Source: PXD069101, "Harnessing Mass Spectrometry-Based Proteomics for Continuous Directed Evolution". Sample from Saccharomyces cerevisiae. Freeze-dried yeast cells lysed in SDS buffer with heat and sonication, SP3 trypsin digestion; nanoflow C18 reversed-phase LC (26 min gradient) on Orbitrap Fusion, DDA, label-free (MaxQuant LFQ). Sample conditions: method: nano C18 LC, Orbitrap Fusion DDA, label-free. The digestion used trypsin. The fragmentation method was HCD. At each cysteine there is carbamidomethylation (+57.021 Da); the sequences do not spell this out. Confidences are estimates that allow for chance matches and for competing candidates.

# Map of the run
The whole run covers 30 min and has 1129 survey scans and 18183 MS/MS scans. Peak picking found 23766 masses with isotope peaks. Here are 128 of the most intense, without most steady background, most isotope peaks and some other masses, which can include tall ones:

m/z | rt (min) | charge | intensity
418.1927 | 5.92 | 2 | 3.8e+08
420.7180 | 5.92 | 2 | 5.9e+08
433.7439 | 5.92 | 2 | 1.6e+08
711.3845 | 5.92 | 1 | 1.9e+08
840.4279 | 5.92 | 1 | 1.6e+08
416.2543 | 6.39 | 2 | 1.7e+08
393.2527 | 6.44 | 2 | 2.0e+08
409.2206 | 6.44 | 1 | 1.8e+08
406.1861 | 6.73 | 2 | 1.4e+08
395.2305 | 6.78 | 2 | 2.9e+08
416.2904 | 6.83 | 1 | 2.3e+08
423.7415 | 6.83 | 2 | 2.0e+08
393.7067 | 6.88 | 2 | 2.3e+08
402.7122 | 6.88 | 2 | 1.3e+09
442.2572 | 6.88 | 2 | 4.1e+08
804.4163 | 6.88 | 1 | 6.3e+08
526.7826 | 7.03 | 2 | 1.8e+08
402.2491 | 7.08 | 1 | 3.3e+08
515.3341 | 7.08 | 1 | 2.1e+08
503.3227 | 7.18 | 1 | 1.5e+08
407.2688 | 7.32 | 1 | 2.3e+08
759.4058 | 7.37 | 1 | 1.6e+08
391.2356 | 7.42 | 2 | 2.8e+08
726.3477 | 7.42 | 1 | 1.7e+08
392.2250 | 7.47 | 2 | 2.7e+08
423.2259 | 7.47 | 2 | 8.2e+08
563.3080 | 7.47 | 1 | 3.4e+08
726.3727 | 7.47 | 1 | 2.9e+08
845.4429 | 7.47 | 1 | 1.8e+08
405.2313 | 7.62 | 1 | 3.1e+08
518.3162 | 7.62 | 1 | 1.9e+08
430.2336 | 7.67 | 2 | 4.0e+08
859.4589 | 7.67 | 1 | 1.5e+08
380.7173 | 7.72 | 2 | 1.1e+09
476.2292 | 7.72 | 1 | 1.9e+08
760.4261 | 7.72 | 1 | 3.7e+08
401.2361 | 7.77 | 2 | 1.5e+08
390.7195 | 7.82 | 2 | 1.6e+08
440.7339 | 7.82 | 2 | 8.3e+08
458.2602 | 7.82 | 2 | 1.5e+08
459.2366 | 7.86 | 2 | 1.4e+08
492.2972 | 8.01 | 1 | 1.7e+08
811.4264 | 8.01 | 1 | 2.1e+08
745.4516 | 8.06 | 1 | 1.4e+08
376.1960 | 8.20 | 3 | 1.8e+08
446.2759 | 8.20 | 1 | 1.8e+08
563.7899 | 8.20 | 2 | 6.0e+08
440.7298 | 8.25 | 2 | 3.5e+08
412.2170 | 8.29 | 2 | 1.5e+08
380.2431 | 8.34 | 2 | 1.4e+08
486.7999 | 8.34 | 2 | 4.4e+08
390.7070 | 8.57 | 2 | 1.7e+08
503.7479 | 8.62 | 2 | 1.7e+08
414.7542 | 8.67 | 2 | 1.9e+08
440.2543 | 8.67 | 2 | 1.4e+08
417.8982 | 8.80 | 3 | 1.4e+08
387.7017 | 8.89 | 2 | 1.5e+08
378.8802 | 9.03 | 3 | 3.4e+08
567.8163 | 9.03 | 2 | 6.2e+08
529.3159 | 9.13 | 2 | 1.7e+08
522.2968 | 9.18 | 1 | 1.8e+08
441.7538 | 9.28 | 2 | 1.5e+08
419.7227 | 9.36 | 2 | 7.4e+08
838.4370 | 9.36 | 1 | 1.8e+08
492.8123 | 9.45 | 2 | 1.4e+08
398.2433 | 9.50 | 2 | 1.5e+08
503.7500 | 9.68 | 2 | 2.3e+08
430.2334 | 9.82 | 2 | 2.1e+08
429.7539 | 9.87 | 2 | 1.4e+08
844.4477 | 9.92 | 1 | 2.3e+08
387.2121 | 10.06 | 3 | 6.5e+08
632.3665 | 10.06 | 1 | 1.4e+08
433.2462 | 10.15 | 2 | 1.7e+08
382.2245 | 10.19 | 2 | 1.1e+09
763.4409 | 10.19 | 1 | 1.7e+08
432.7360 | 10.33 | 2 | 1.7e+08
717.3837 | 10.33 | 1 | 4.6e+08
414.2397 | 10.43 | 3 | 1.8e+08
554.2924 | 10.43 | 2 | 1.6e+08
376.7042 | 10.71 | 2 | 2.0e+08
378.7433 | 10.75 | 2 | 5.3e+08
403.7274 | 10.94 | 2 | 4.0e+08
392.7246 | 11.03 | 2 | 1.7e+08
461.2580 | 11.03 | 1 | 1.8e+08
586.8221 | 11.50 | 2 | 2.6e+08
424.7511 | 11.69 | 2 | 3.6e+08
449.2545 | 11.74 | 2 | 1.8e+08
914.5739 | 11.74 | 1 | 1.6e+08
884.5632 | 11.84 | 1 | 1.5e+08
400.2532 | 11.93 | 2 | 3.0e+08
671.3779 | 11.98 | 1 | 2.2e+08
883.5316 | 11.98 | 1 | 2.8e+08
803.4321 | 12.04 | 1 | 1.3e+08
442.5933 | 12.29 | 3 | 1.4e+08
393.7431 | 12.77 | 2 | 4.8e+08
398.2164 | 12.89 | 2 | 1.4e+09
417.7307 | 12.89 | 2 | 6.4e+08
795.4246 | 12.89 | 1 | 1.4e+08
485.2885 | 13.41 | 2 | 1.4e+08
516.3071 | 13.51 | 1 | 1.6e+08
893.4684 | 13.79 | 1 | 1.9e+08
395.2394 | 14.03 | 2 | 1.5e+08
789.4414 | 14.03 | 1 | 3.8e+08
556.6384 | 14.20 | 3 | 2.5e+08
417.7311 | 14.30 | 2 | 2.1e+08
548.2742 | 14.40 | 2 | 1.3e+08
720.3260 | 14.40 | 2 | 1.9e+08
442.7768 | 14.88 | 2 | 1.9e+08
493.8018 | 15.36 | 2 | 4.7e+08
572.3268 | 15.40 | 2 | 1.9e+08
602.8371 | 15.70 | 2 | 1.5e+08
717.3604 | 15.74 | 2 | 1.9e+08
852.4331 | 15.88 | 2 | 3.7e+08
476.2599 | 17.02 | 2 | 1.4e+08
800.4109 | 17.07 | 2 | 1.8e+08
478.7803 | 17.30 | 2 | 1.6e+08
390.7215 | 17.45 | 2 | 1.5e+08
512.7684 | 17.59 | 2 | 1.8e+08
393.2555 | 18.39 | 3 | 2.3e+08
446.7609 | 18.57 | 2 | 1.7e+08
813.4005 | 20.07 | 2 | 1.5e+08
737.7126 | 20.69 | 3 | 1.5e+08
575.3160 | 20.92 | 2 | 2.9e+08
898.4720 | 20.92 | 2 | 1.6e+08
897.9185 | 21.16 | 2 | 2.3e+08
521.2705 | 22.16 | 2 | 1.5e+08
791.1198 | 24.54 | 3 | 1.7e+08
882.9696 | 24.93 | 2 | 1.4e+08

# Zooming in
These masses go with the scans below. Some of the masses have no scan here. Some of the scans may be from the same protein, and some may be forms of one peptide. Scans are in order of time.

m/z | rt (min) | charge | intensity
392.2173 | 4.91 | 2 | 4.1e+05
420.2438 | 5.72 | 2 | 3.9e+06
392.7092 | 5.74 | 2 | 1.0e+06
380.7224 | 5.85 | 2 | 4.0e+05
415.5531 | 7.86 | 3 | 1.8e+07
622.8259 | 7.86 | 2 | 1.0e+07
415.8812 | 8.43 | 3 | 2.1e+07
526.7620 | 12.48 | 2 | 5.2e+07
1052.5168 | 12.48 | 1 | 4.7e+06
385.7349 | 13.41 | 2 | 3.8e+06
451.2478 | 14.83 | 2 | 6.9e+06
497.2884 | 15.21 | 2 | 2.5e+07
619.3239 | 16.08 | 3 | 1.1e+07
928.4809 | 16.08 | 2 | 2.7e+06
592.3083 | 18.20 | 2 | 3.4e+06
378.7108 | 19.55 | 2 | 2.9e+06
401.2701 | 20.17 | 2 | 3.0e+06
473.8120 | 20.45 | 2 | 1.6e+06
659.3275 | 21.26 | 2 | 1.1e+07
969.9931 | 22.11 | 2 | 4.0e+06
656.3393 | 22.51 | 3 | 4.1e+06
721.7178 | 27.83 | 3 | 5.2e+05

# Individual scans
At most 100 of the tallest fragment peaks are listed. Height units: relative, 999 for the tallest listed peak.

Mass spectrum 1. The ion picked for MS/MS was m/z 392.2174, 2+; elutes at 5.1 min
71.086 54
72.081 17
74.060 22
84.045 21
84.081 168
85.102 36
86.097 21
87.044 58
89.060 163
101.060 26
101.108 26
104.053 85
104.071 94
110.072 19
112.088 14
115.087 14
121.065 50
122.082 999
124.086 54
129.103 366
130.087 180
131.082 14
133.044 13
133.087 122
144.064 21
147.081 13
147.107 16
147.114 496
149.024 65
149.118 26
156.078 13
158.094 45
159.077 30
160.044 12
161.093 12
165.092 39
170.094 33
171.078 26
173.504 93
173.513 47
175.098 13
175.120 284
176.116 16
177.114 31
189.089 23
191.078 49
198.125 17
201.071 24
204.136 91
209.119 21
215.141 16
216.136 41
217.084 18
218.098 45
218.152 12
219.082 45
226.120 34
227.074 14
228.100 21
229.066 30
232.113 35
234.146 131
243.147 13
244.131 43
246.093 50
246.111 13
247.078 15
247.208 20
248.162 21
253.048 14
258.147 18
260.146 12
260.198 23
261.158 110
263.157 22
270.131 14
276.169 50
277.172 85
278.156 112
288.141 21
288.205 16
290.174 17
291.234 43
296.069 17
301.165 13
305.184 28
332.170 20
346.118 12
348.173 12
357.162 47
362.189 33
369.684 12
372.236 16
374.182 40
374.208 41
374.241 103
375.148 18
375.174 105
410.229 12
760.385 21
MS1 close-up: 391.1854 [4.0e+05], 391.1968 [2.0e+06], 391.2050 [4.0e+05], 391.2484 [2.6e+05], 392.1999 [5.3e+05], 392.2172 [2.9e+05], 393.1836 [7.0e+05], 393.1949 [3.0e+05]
Annotation: -
Ranked matches: no reliable match

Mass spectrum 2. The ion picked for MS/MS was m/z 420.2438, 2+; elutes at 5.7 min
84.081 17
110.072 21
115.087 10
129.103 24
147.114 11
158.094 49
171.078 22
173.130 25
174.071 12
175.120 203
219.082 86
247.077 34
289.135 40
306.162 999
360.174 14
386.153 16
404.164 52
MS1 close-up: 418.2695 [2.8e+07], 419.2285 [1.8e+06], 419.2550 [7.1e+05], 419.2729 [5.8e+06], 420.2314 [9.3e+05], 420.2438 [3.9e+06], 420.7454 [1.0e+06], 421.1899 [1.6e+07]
Annotation: [(129.103, "y1-H2O"), (110.072, "immonium H"), (84.081, "immonium K-NH3"), (147.114, "y1")]
Ranked matches:
1) HIDAGAKK, 0.60
Source protein: Glyceraldehyde-3-phosphate dehydrogenase 3 (TDH3, P00359) (or a close relative), if the peptide is right

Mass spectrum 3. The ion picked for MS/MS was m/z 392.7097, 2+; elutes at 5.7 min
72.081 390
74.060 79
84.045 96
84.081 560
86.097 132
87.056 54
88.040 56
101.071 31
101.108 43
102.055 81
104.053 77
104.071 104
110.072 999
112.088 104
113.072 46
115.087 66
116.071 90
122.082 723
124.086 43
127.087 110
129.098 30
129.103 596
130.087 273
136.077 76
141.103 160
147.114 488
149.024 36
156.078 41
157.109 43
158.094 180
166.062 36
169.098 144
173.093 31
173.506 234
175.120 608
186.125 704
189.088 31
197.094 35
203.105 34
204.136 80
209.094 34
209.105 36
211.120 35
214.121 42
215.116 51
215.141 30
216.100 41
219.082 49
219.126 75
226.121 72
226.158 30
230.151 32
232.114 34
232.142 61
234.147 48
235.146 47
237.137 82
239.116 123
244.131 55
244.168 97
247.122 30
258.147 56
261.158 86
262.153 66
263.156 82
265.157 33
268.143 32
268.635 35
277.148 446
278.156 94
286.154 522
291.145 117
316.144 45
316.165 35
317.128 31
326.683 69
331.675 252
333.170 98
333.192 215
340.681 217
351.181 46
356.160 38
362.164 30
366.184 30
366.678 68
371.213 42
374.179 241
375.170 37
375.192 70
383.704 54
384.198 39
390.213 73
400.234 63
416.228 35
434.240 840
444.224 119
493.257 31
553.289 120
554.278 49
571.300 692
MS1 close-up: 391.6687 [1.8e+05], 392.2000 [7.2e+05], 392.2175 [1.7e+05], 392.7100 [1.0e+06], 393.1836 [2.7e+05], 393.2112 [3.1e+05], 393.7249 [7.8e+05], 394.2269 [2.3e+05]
Annotation: [(110.072, "immonium H"), (434.240, "y4"), (186.125, "a2"), (571.300, "y5"), (175.120, "y1"), (286.154, "y5^2"), (277.148, "y5-H2O^2"), (72.081, "immonium V"), (333.192, "y3"), (158.094, "y1-NH3"), (239.116, "internal HT"), (553.289, "y5-H2O"), (112.088, "immonium R-NH3"), (333.170, "b3-H2O"), (237.137, "internal VH"), (74.060, "immonium T"), (326.683, "y6-H2O^2"), (232.142, "y2"), (383.704, "p-H2O^2"), (87.056, "a1"), (215.116, "y2-NH3"), (554.278, "y5-NH3"), (351.181, "b3"), (157.109, "y1-H2O"), (214.121, "b2"), (384.198, "p-NH3^2"), (211.120, "internal HT-CO"), (316.165, "y3-NH3"), (197.094, "b2-NH3"), (416.228, "y4-H2O"), (203.105, "internal TT")]
Ranked matches:
1) NVHTTGR, 0.99
Source protein: DNA-directed RNA polymerase I subunit RPA43 (RPA43, P46669)

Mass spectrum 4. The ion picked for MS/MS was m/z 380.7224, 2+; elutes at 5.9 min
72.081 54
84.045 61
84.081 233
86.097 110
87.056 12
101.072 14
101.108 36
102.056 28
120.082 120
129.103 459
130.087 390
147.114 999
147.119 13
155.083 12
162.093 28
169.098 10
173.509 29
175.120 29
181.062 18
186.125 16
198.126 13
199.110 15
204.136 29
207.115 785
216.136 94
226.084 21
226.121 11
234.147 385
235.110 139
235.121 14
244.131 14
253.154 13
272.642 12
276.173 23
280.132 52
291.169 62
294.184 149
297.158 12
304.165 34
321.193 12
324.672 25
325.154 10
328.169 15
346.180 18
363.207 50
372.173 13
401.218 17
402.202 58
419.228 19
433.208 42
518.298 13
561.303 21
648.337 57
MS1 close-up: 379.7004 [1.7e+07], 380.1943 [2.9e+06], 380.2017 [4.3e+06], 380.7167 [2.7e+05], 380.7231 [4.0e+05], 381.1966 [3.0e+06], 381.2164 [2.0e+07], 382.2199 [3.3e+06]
Annotation: [(147.114, "y1"), (129.103, "y1-H2O"), (130.087, "y1-NH3"), (84.081, "immonium K-NH3"), (84.045, "immonium Q-NH3"), (101.108, "a1"), (204.136, "y2"), (186.125, "b2"), (101.072, "immonium Q"), (169.098, "b2-NH3")]
Ranked matches:
1) KGDQKGK, 0.75
Source protein: E3 ubiquitin-protein ligase TOM1 (TOM1, Q03280), if the peptide is right

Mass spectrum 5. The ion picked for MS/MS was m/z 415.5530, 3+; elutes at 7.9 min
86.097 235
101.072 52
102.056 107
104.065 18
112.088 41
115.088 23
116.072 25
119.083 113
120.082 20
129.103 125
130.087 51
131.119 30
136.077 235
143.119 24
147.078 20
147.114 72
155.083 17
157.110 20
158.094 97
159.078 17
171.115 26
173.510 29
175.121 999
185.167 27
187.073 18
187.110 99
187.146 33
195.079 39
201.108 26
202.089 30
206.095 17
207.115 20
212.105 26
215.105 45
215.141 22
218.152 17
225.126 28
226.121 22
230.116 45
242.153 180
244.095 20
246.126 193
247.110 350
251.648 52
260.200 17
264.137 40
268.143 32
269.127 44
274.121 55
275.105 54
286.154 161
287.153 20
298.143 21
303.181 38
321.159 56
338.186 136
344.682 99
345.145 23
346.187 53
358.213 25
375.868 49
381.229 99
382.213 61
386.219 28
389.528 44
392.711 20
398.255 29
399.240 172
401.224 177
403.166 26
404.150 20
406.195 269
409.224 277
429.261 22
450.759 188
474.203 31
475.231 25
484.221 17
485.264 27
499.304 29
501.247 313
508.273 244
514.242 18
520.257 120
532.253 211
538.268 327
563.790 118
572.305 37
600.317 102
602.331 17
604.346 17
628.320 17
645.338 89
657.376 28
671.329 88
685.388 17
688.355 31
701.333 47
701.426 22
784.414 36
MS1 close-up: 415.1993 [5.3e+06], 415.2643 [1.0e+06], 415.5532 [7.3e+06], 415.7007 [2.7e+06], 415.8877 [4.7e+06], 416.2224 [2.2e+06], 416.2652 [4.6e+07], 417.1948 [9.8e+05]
Annotation: [(175.121, "y1"), (508.273, "y9^2"), (86.097, "immonium L/I"), (450.759, "y8^2"), (401.224, "y7^2"), (563.790, "y10-NH3^2"), (102.056, "immonium E"), (344.682, "y6^2"), (158.094, "y1-NH3"), (671.329, "y6-NH3"), (251.648, "y4^2"), (101.072, "immonium Q"), (230.116, "b2"), (112.088, "immonium R-NH3"), (572.305, "y10^2"), (784.414, "y7-NH3"), (688.355, "y6"), (485.264, "y4-NH3"), (212.105, "b2-H2O"), (345.145, "b3"), (392.711, "y7-NH3^2"), (157.110, "y1-H2O")]
Ranked matches:
1) TQDVLGENGRR, 0.99
Source protein: Small ribosomal subunit protein uS3 (RPS3, P05750)

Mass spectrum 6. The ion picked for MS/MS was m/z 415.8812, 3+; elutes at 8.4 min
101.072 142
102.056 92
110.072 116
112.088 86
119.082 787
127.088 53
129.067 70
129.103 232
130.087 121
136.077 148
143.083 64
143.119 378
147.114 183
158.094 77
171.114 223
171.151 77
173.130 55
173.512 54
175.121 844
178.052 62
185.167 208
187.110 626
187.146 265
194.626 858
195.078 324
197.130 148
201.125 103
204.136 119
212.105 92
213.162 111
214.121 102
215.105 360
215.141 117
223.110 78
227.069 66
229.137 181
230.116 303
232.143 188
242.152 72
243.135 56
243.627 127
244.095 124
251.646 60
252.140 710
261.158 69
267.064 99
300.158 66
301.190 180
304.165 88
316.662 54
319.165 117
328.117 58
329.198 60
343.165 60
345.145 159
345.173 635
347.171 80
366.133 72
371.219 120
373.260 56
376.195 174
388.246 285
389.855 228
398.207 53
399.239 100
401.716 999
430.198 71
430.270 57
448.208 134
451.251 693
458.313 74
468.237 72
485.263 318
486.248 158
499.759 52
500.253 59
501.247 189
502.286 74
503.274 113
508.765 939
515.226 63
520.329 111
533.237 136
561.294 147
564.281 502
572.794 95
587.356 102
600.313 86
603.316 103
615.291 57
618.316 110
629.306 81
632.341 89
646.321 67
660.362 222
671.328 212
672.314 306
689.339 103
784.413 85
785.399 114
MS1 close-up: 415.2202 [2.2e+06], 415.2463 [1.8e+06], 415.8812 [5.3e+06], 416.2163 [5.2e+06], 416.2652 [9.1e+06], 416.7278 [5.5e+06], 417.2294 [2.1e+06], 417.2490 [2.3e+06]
Compared with scan 5, this peptide measures about 0.98 Da heavier. Shared peaks include scan 5's b2, b3 and y1. Shifted by that mass, divided by the ion's charge: scan 5's y4^2 to 252.140, y6 to 689.339, y6^2 to 345.173, y7^2 to 401.716, y8^2 to 451.251.
Annotation: [(401.716, "y7^2"), (508.765, "y9^2"), (194.626, "y3^2"), (175.121, "y1"), (252.140, "y4^2"), (451.251, "y8^2"), (345.173, "y6^2"), (187.110, "internal DV-CO"), (564.281, "y10-NH3^2"), (143.119, "internal LG-CO"), (215.105, "internal DV"), (485.263, "y4-H2O"), (672.314, "y6-NH3"), (230.116, "b2"), (388.246, "y3"), (171.114, "internal LG"), (671.328, "y6-H2O"), (185.167, "internal VL-CO"), (345.145, "b3"), (486.248, "y4-NH3"), (101.072, "immonium Q"), (243.627, "y4-NH3^2"), (244.095, "internal QD"), (371.219, "y3-NH3"), (785.399, "y7-NH3"), (503.274, "y4"), (213.162, "internal VL"), (689.339, "y6"), (572.794, "y10^2"), (212.105, "b2-H2O"), (102.056, "immonium E"), (112.088, "immonium R-NH3"), (784.413, "y7-H2O"), (158.094, "y1-NH3"), (300.158, "internal LGE"), (343.165, "internal QDV"), (500.253, "y9-NH3^2"), (328.117, "b3-NH3"), (615.291, "y5-NH3"), (316.662, "y5^2"), (499.759, "y9-H2O^2")]
Ranked matches:
1) TQDVLGEN(+0.98)GRR, 0.99
Source protein: Small ribosomal subunit protein uS3 (RPS3, P05750)

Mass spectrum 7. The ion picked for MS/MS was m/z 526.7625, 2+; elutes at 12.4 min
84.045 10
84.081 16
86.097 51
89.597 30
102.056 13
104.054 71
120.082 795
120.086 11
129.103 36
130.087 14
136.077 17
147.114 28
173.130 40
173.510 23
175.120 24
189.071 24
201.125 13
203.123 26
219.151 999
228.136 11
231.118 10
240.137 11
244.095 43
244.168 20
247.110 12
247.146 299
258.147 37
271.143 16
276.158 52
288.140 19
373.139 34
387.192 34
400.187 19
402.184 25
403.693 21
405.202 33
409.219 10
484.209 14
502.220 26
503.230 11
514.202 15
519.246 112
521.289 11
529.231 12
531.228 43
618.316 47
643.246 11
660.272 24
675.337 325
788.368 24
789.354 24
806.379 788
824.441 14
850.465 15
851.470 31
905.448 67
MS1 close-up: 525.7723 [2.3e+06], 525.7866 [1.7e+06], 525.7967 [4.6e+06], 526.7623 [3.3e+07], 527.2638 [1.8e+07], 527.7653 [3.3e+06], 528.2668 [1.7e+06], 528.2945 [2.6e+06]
Annotation: [(219.151, "a2"), (120.082, "immonium F"), (806.379, "y7"), (675.337, "y6"), (247.146, "b2"), (519.246, "y4"), (104.054, "immonium M"), (905.448, "y8"), (276.158, "y2"), (618.316, "y5"), (244.095, "internal NE"), (258.147, "y2-H2O"), (129.103, "y1-H2O"), (373.139, "internal NEE"), (387.192, "y3-H2O"), (405.202, "y3"), (147.114, "y1"), (502.220, "y4-NH3"), (203.123, "internal VM-CO"), (402.184, "internal MGVN"), (189.071, "internal MG"), (789.354, "y7-NH3"), (788.368, "y7-H2O"), (403.693, "y7^2"), (400.187, "internal GVNE"), (288.140, "internal VMG"), (84.081, "immonium K-NH3"), (271.143, "internal GVN"), (130.087, "y1-NH3"), (102.056, "immonium E"), (231.118, "internal VM"), (84.045, "immonium E-H2O")]
Ranked matches:
1) FVMGVNEEK, 0.99
Source protein: Glyceraldehyde-3-phosphate dehydrogenase 3 (TDH3, P00359) (or a close relative)

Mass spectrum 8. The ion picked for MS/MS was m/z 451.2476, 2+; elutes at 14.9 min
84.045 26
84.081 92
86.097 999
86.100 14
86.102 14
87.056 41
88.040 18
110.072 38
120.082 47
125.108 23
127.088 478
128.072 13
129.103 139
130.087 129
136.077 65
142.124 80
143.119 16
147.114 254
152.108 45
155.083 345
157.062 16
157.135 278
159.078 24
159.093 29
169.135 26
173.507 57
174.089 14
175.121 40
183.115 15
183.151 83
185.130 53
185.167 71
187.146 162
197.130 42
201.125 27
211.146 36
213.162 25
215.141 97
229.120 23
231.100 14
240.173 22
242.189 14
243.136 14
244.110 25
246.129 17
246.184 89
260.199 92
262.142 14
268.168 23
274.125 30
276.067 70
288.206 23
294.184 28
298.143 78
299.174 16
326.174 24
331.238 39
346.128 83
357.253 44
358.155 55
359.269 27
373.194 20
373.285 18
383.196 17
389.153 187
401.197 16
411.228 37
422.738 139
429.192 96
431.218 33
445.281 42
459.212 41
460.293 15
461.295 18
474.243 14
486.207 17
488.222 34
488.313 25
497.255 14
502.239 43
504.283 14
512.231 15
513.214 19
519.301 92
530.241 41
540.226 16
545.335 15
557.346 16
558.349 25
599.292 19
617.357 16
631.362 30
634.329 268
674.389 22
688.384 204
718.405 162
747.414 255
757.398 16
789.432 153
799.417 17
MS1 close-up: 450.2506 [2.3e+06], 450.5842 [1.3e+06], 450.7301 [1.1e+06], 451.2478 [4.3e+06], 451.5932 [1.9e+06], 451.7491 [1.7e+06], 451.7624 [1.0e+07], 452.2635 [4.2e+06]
Annotation: [(86.097, "immonium L/I"), (127.088, "a2"), (155.083, "b2"), (634.329, "y5"), (747.414, "y6"), (147.114, "y1"), (389.153, "internal IDC"), (422.738, "y7^2"), (129.103, "y1-H2O"), (130.087, "y1-NH3"), (519.301, "y4"), (84.081, "immonium K-NH3"), (246.184, "y2"), (183.151, "internal PI-CO"), (185.167, "internal LV-CO"), (276.067, "internal DC"), (502.239, "internal IDCL"), (211.146, "internal PI"), (488.222, "internal DCLV"), (274.125, "internal CL"), (359.269, "y3"), (201.125, "internal ID-CO"), (213.162, "internal LV"), (326.174, "internal PID"), (229.120, "internal ID"), (268.168, "b3"), (240.173, "a3"), (373.194, "internal CLV"), (599.292, "internal PIDCL"), (88.040, "immonium D"), (246.129, "internal CL-CO"), (486.207, "internal PIDC"), (383.196, "b4")]
Ranked matches:
1) GPIDCLVK, 0.99
Source protein: Mitochondrial oxaloacetate transport protein (OAC1, P32332)

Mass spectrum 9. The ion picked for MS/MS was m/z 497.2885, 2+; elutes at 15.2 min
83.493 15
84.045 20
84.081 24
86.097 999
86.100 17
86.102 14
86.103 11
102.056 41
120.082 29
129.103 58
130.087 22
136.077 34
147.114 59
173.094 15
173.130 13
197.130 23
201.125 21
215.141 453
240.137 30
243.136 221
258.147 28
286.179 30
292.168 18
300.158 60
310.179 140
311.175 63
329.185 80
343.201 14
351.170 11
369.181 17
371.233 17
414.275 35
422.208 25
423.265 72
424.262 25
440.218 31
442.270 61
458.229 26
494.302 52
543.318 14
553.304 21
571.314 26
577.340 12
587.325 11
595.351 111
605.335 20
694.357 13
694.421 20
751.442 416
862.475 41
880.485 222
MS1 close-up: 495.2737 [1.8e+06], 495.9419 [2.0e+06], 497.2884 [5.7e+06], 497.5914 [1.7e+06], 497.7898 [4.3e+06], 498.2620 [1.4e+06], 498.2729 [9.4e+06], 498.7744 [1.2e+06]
Annotation: [(86.097, "immonium L/I"), (215.141, "a2"), (751.442, "y7"), (880.485, "y8"), (243.136, "b2"), (310.179, "y2"), (595.351, "y5"), (329.185, "internal GVTA"), (423.265, "y3"), (300.158, "b3"), (147.114, "y1"), (129.103, "y1-H2O"), (494.302, "y4"), (862.475, "y8-H2O"), (102.056, "immonium E"), (136.077, "immonium Y"), (240.137, "internal GVT-H2O"), (286.179, "internal TAL"), (258.147, "internal GVT"), (571.314, "b6"), (84.081, "immonium K-NH3"), (130.087, "y1-NH3"), (201.125, "internal VT"), (553.304, "b6-H2O"), (694.421, "y6"), (84.045, "immonium E-H2O"), (292.168, "y2-H2O"), (173.094, "internal TA"), (543.318, "a6"), (173.130, "internal VT-CO"), (577.340, "y5-H2O")]
Ranked matches:
1) IEGVTALYK, 0.99
Source protein: Mitochondrial oxaloacetate transport protein (OAC1, P32332)

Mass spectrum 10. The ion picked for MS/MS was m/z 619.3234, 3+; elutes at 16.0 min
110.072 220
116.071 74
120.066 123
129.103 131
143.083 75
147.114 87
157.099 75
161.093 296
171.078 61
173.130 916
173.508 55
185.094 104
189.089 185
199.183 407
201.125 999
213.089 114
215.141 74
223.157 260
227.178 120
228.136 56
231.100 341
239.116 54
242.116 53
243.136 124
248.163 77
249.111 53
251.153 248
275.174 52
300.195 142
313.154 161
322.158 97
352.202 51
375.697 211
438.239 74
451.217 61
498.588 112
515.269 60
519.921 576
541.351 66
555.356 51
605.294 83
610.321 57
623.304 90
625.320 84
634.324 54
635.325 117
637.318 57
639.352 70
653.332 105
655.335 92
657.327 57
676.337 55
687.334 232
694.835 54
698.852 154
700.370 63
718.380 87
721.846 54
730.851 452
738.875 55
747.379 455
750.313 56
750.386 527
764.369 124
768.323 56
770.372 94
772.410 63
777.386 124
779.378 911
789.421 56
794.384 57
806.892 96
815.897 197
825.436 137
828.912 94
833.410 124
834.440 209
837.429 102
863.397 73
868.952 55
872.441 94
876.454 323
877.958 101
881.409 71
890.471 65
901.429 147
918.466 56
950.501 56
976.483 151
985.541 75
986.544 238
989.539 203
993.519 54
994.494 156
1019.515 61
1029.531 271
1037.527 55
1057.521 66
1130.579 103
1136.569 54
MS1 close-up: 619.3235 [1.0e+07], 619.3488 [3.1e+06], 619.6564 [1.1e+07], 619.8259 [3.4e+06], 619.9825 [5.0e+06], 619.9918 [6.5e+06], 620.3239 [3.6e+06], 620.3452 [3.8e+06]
Annotation: [(161.093, "a2"), (1029.531, "y9"), (110.072, "immonium H"), (834.440, "y15^2"), (189.089, "b2"), (825.436, "y15-H2O^2"), (129.103, "y1-H2O"), (833.410, "y7"), (1130.579, "y10"), (877.958, "y16^2"), (718.380, "y6"), (147.114, "y1"), (625.320, "y11-H2O^2"), (605.294, "y5"), (248.163, "y2"), (116.071, "y2-NH3^2"), (700.370, "y6-H2O"), (171.078, "b2-H2O"), (515.269, "y9^2"), (868.952, "y16-H2O^2"), (634.324, "y11^2")]
Ranked matches:
1) TSSSLLHTPVDLNNETK, 0.99
Source protein: 5-methyltetrahydropteroyltriglutamate--homocysteine methyltransferase (MET6, P05694)

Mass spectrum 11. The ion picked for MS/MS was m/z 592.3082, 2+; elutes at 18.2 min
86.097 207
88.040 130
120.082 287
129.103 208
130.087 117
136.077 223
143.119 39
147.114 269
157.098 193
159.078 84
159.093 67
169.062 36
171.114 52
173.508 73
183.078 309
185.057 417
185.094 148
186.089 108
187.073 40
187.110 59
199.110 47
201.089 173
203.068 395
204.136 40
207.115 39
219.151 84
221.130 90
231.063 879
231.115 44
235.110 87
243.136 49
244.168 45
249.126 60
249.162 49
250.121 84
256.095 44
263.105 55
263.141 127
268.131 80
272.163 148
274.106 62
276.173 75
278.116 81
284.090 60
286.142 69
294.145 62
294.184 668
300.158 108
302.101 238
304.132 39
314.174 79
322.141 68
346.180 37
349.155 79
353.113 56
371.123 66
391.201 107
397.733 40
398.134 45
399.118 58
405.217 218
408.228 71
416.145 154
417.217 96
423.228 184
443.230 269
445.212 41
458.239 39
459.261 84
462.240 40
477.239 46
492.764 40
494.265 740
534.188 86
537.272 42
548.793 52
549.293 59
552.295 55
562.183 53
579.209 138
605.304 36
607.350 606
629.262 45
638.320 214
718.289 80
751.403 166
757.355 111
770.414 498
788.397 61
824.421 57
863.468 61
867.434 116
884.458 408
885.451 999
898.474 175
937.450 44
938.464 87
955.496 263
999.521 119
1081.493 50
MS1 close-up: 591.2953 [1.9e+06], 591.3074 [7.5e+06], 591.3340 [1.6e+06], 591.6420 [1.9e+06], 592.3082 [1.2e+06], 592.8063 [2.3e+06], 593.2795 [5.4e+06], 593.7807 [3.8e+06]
Annotation: [(294.184, "y2"), (120.082, "immonium F"), (147.114, "y1"), (638.320, "y5"), (129.103, "y1-H2O"), (86.097, "immonium L/I"), (157.098, "a2"), (898.474, "y7"), (751.403, "y6"), (185.094, "b2"), (999.521, "y8"), (130.087, "y1-NH3"), (391.201, "y3-NH3"), (459.261, "internal PTFI"), (268.131, "b3-H2O"), (276.173, "y2-H2O"), (408.228, "y3"), (286.142, "b3"), (549.293, "y9^2 iso1"), (548.793, "y9^2"), (537.272, "y4"), (346.180, "internal PTF")]
Ranked matches:
1) SPTFITENFK, 0.99
Source protein: Fatty aldehyde dehydrogenase HFD1 (HFD1, Q04458)

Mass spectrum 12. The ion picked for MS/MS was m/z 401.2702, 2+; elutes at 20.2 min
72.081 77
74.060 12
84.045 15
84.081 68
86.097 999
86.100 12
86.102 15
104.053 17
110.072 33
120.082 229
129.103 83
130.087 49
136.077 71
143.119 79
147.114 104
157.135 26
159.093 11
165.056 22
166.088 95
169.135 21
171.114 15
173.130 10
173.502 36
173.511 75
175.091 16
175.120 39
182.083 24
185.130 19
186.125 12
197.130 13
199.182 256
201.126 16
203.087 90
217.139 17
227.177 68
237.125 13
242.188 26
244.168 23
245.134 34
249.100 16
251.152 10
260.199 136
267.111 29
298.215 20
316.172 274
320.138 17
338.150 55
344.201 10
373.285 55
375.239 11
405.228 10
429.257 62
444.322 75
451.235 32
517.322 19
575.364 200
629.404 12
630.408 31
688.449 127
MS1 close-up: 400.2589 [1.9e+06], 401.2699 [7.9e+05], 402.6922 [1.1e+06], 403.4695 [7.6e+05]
Annotation: [(86.097, "immonium L/I"), (316.172, "internal LMA"), (199.182, "a2"), (575.364, "y5"), (260.199, "y2"), (688.449, "y6"), (147.114, "y1"), (203.087, "internal MA"), (129.103, "y1-H2O"), (444.322, "y4"), (84.081, "immonium K-NH3"), (227.177, "b2"), (429.257, "b4"), (373.285, "y3"), (130.087, "y1-NH3"), (245.134, "internal LM"), (157.135, "internal AL-CO"), (242.188, "y2-H2O"), (298.215, "internal ALL"), (185.130, "internal AL"), (217.139, "internal LM-CO"), (104.053, "immonium M"), (175.091, "internal MA-CO")]
Ranked matches:
1) ILMALLK, 0.99
Source protein: Kynurenine 3-monooxygenase (BNA4, P38169)

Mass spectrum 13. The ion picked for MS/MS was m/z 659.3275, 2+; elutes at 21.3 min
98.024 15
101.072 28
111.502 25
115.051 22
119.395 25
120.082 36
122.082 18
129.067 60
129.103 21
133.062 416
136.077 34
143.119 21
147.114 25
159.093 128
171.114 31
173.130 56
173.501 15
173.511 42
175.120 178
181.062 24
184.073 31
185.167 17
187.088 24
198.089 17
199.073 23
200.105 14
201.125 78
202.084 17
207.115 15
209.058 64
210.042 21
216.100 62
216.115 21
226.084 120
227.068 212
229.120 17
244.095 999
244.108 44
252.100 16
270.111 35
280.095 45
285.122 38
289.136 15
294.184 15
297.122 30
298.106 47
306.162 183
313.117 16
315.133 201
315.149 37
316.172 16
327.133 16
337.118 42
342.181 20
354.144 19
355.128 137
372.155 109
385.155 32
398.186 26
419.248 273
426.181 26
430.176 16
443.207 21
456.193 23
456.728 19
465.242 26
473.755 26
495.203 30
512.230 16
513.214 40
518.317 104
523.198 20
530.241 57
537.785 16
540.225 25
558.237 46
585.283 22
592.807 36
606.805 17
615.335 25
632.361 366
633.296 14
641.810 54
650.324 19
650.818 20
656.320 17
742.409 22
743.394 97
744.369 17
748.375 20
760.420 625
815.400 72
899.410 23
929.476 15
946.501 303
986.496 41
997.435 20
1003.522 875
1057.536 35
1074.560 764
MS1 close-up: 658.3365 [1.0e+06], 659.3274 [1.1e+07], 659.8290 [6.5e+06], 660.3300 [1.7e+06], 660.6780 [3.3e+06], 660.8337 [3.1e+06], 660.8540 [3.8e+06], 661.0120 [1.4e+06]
Annotation: [(244.095, "b2"), (1003.522, "y8"), (1074.560, "y9"), (760.420, "y6"), (632.361, "y5"), (946.501, "y7"), (419.248, "y3"), (227.068, "b2-NH3"), (315.133, "b3"), (306.162, "y2"), (175.120, "y1"), (355.128, "b4-NH3"), (159.093, "immonium W"), (226.084, "b2-H2O"), (372.155, "b4"), (518.317, "y4"), (743.394, "y6-NH3"), (216.100, "a2"), (129.067, "internal AG"), (530.241, "a5"), (298.106, "b3-NH3"), (558.237, "b5"), (244.108, "internal GW"), (986.496, "y8-NH3"), (315.149, "internal WQ"), (1057.536, "y9-NH3"), (297.122, "b3-H2O"), (101.072, "immonium Q"), (473.755, "y7^2"), (465.242, "y7-NH3^2"), (615.335, "y5-NH3"), (540.225, "b5-H2O"), (899.410, "b8"), (443.207, "internal QAGW"), (216.115, "internal GW-CO"), (650.818, "p-NH3^2"), (342.181, "internal QNV"), (354.144, "b4-H2O"), (650.324, "p-H2O^2"), (537.785, "y9^2"), (929.476, "y7-NH3"), (289.136, "y2-NH3"), (200.105, "internal QA")]
Ranked matches:
1) DQAGWQNVLMR, 0.99
Source protein: Saccharopine dehydrogenase [NAD(+), L-lysine-forming] (LYS1, P38998)

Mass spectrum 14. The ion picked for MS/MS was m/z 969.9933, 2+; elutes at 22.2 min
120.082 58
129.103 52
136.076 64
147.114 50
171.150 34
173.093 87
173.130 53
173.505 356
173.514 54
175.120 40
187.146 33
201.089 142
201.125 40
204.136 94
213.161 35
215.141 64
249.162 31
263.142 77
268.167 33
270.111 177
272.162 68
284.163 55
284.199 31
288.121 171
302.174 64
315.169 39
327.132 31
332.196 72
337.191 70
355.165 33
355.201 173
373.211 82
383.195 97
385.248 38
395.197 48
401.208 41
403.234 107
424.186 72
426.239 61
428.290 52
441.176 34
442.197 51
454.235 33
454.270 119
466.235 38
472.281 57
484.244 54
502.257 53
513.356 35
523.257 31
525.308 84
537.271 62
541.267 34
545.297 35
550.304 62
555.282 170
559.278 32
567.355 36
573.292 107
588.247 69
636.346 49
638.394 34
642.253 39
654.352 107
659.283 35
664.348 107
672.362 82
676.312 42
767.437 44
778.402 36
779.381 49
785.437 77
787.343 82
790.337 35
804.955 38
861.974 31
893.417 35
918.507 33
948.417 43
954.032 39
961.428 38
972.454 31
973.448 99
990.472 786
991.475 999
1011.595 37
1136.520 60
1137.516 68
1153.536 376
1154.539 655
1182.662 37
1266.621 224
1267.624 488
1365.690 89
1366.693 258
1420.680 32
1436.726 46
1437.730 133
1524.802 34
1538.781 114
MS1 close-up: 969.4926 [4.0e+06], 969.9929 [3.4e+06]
Annotation: -
Ranked matches: no confident match
Seems to contain ions of: AESITAVLYPNDNFAQGK [z=2] - y1 147.114, b2 201.089, y2 204.136, b3 288.121, b6 573.292, b8 785.437, y8 893.417, y13 1436.726

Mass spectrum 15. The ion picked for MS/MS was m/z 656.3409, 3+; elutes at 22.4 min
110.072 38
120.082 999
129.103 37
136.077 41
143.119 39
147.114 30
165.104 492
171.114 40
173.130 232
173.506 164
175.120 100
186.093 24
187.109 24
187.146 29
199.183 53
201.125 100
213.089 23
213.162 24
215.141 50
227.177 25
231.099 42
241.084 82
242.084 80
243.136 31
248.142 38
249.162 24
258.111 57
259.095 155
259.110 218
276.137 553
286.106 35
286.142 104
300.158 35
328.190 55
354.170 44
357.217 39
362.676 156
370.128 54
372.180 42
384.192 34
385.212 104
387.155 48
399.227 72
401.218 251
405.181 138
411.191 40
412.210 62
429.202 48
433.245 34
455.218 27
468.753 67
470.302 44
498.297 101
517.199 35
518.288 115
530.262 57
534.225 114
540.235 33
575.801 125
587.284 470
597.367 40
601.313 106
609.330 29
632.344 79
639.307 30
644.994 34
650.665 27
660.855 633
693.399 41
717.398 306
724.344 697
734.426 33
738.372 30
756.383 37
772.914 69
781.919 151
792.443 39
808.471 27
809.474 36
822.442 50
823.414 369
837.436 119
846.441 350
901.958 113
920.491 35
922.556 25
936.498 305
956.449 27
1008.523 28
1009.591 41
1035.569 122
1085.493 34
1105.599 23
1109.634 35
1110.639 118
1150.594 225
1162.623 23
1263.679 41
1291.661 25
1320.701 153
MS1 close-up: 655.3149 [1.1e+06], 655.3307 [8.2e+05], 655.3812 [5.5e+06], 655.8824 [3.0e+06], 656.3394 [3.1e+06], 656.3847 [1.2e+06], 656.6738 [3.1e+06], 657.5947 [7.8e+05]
Annotation: [(120.082, "immonium F"), (724.344, "y6"), (660.855, "y12^2"), (276.137, "b2"), (587.284, "y5"), (823.414, "y7"), (846.441, "y15^2"), (717.398, "y13^2"), (936.498, "y8"), (401.218, "y3"), (1150.594, "y10"), (259.110, "b2-NH3"), (362.676, "y6^2"), (259.095, "internal EE"), (1320.701, "y12"), (781.919, "y14^2"), (405.181, "b3"), (575.801, "y10^2"), (1035.569, "y9"), (837.436, "y15-H2O^2"), (518.288, "y9^2"), (534.225, "b4"), (901.958, "y16-NH3^2"), (286.142, "internal GLD"), (385.212, "internal GLDV"), (175.120, "y1"), (241.084, "internal EE-H2O"), (632.344, "y11^2"), (399.227, "internal IGLD"), (772.914, "y14-H2O^2"), (468.753, "y8^2"), (412.210, "y7^2"), (530.262, "y4"), (258.111, "internal QE"), (328.190, "internal LDV"), (215.141, "internal EI-CO"), (387.155, "internal QEE"), (429.202, "internal EEIG"), (354.170, "internal EEI-H2O"), (231.099, "internal EE-CO"), (372.180, "internal EEI"), (1263.679, "y11"), (171.114, "internal IG"), (143.119, "internal IG-CO"), (110.072, "immonium H"), (248.142, "a2"), (300.158, "internal EIG"), (517.199, "b4-NH3"), (384.192, "y3-NH3"), (243.136, "internal EI"), (650.665, "p-NH3^3"), (213.162, "internal VL")]
Ranked matches:
1) FQEEIGLDVLVHGEPER, 0.99
Source protein: 5-methyltetrahydropteroyltriglutamate--homocysteine methyltransferase (MET6, P05694)

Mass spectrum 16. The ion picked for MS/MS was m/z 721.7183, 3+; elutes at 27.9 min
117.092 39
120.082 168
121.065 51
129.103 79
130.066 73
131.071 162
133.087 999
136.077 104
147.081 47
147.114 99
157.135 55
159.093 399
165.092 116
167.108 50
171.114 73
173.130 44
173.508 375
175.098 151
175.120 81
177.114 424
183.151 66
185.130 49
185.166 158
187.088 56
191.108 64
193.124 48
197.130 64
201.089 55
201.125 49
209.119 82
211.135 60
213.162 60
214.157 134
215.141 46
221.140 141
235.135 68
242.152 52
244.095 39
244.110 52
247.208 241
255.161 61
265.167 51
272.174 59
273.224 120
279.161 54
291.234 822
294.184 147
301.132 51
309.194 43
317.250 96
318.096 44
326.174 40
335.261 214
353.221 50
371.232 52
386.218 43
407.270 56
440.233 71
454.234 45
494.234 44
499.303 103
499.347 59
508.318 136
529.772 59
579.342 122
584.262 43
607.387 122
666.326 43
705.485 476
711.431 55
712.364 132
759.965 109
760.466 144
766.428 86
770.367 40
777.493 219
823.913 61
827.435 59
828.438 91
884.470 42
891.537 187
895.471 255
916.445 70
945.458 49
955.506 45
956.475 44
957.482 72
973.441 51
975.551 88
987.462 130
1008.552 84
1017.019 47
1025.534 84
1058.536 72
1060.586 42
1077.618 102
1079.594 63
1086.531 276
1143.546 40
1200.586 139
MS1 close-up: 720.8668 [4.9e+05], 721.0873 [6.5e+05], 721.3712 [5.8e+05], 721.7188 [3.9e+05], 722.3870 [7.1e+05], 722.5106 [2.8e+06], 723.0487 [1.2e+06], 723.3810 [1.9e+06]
Annotation: [(159.093, "immonium W"), (1086.531, "b10"), (777.493, "y7"), (891.537, "y8"), (120.082, "immonium F"), (294.184, "y2"), (760.466, "y7-NH3"), (508.318, "y4"), (987.462, "b9"), (607.387, "y5"), (136.077, "immonium Y"), (1077.618, "y9"), (147.114, "y1"), (1025.534, "y18^2"), (129.103, "y1-H2O"), (171.114, "b2"), (1058.536, "a10"), (407.270, "y3"), (371.232, "internal GLVT"), (1017.019, "y18-NH3^2"), (494.234, "b9^2"), (666.326, "b6"), (1060.586, "y9-NH3"), (770.367, "b14-NH3^2")]
Ranked matches:
1) IGEQTHYTGVWNGLVTIFK, 0.99
Source protein: Mitochondrial oxaloacetate transport protein (OAC1, P32332)

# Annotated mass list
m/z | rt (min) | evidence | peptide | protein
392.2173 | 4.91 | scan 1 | unlabelled | -
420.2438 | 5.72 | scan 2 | HIDAGAKK (uncertain) | TDH3 (or a close relative), if the peptide is right
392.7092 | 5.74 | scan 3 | NVHTTGR | RPA43
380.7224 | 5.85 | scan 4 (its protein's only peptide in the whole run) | KGDQKGK (uncertain) | TOM1, if the peptide is right (rests on one peptide)
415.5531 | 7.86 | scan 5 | TQDVLGENGRR | RPS3
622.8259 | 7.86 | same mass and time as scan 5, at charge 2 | TQDVLGENGRR | RPS3
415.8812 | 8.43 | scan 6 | TQDVLGEN(+0.98)GRR | RPS3
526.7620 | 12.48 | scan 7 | FVMGVNEEK | TDH3 (or a close relative)
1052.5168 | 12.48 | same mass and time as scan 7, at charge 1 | FVMGVNEEK | TDH3 (or a close relative)
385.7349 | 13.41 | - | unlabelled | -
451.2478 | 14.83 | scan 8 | GPIDCLVK | OAC1
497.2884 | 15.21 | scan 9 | IEGVTALYK | OAC1
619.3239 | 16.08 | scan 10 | TSSSLLHTPVDLNNETK | MET6
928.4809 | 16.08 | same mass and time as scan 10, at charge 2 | TSSSLLHTPVDLNNETK | MET6
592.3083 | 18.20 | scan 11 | SPTFITENFK | HFD1
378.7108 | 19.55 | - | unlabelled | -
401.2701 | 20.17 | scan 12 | ILMALLK | BNA4
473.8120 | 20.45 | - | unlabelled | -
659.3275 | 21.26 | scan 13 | DQAGWQNVLMR | LYS1
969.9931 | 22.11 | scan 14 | unlabelled | -
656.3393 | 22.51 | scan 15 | FQEEIGLDVLVHGEPER | MET6
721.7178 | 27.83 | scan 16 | IGEQTHYTGVWNGLVTIFK | OAC1

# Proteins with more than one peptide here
- Scans 8, 9 and 16: 3 peptides of Mitochondrial oxaloacetate transport protein (OAC1, P32332). These scans cover residues 165-183, 267-274 and 278-286 of its 324 residues.
- Scans 10 and 15: 2 peptides of 5-methyltetrahydropteroyltriglutamate--homocysteine methyltransferase (MET6, P05694). These scans cover residues 333-349 and 484-500 of its 767 residues.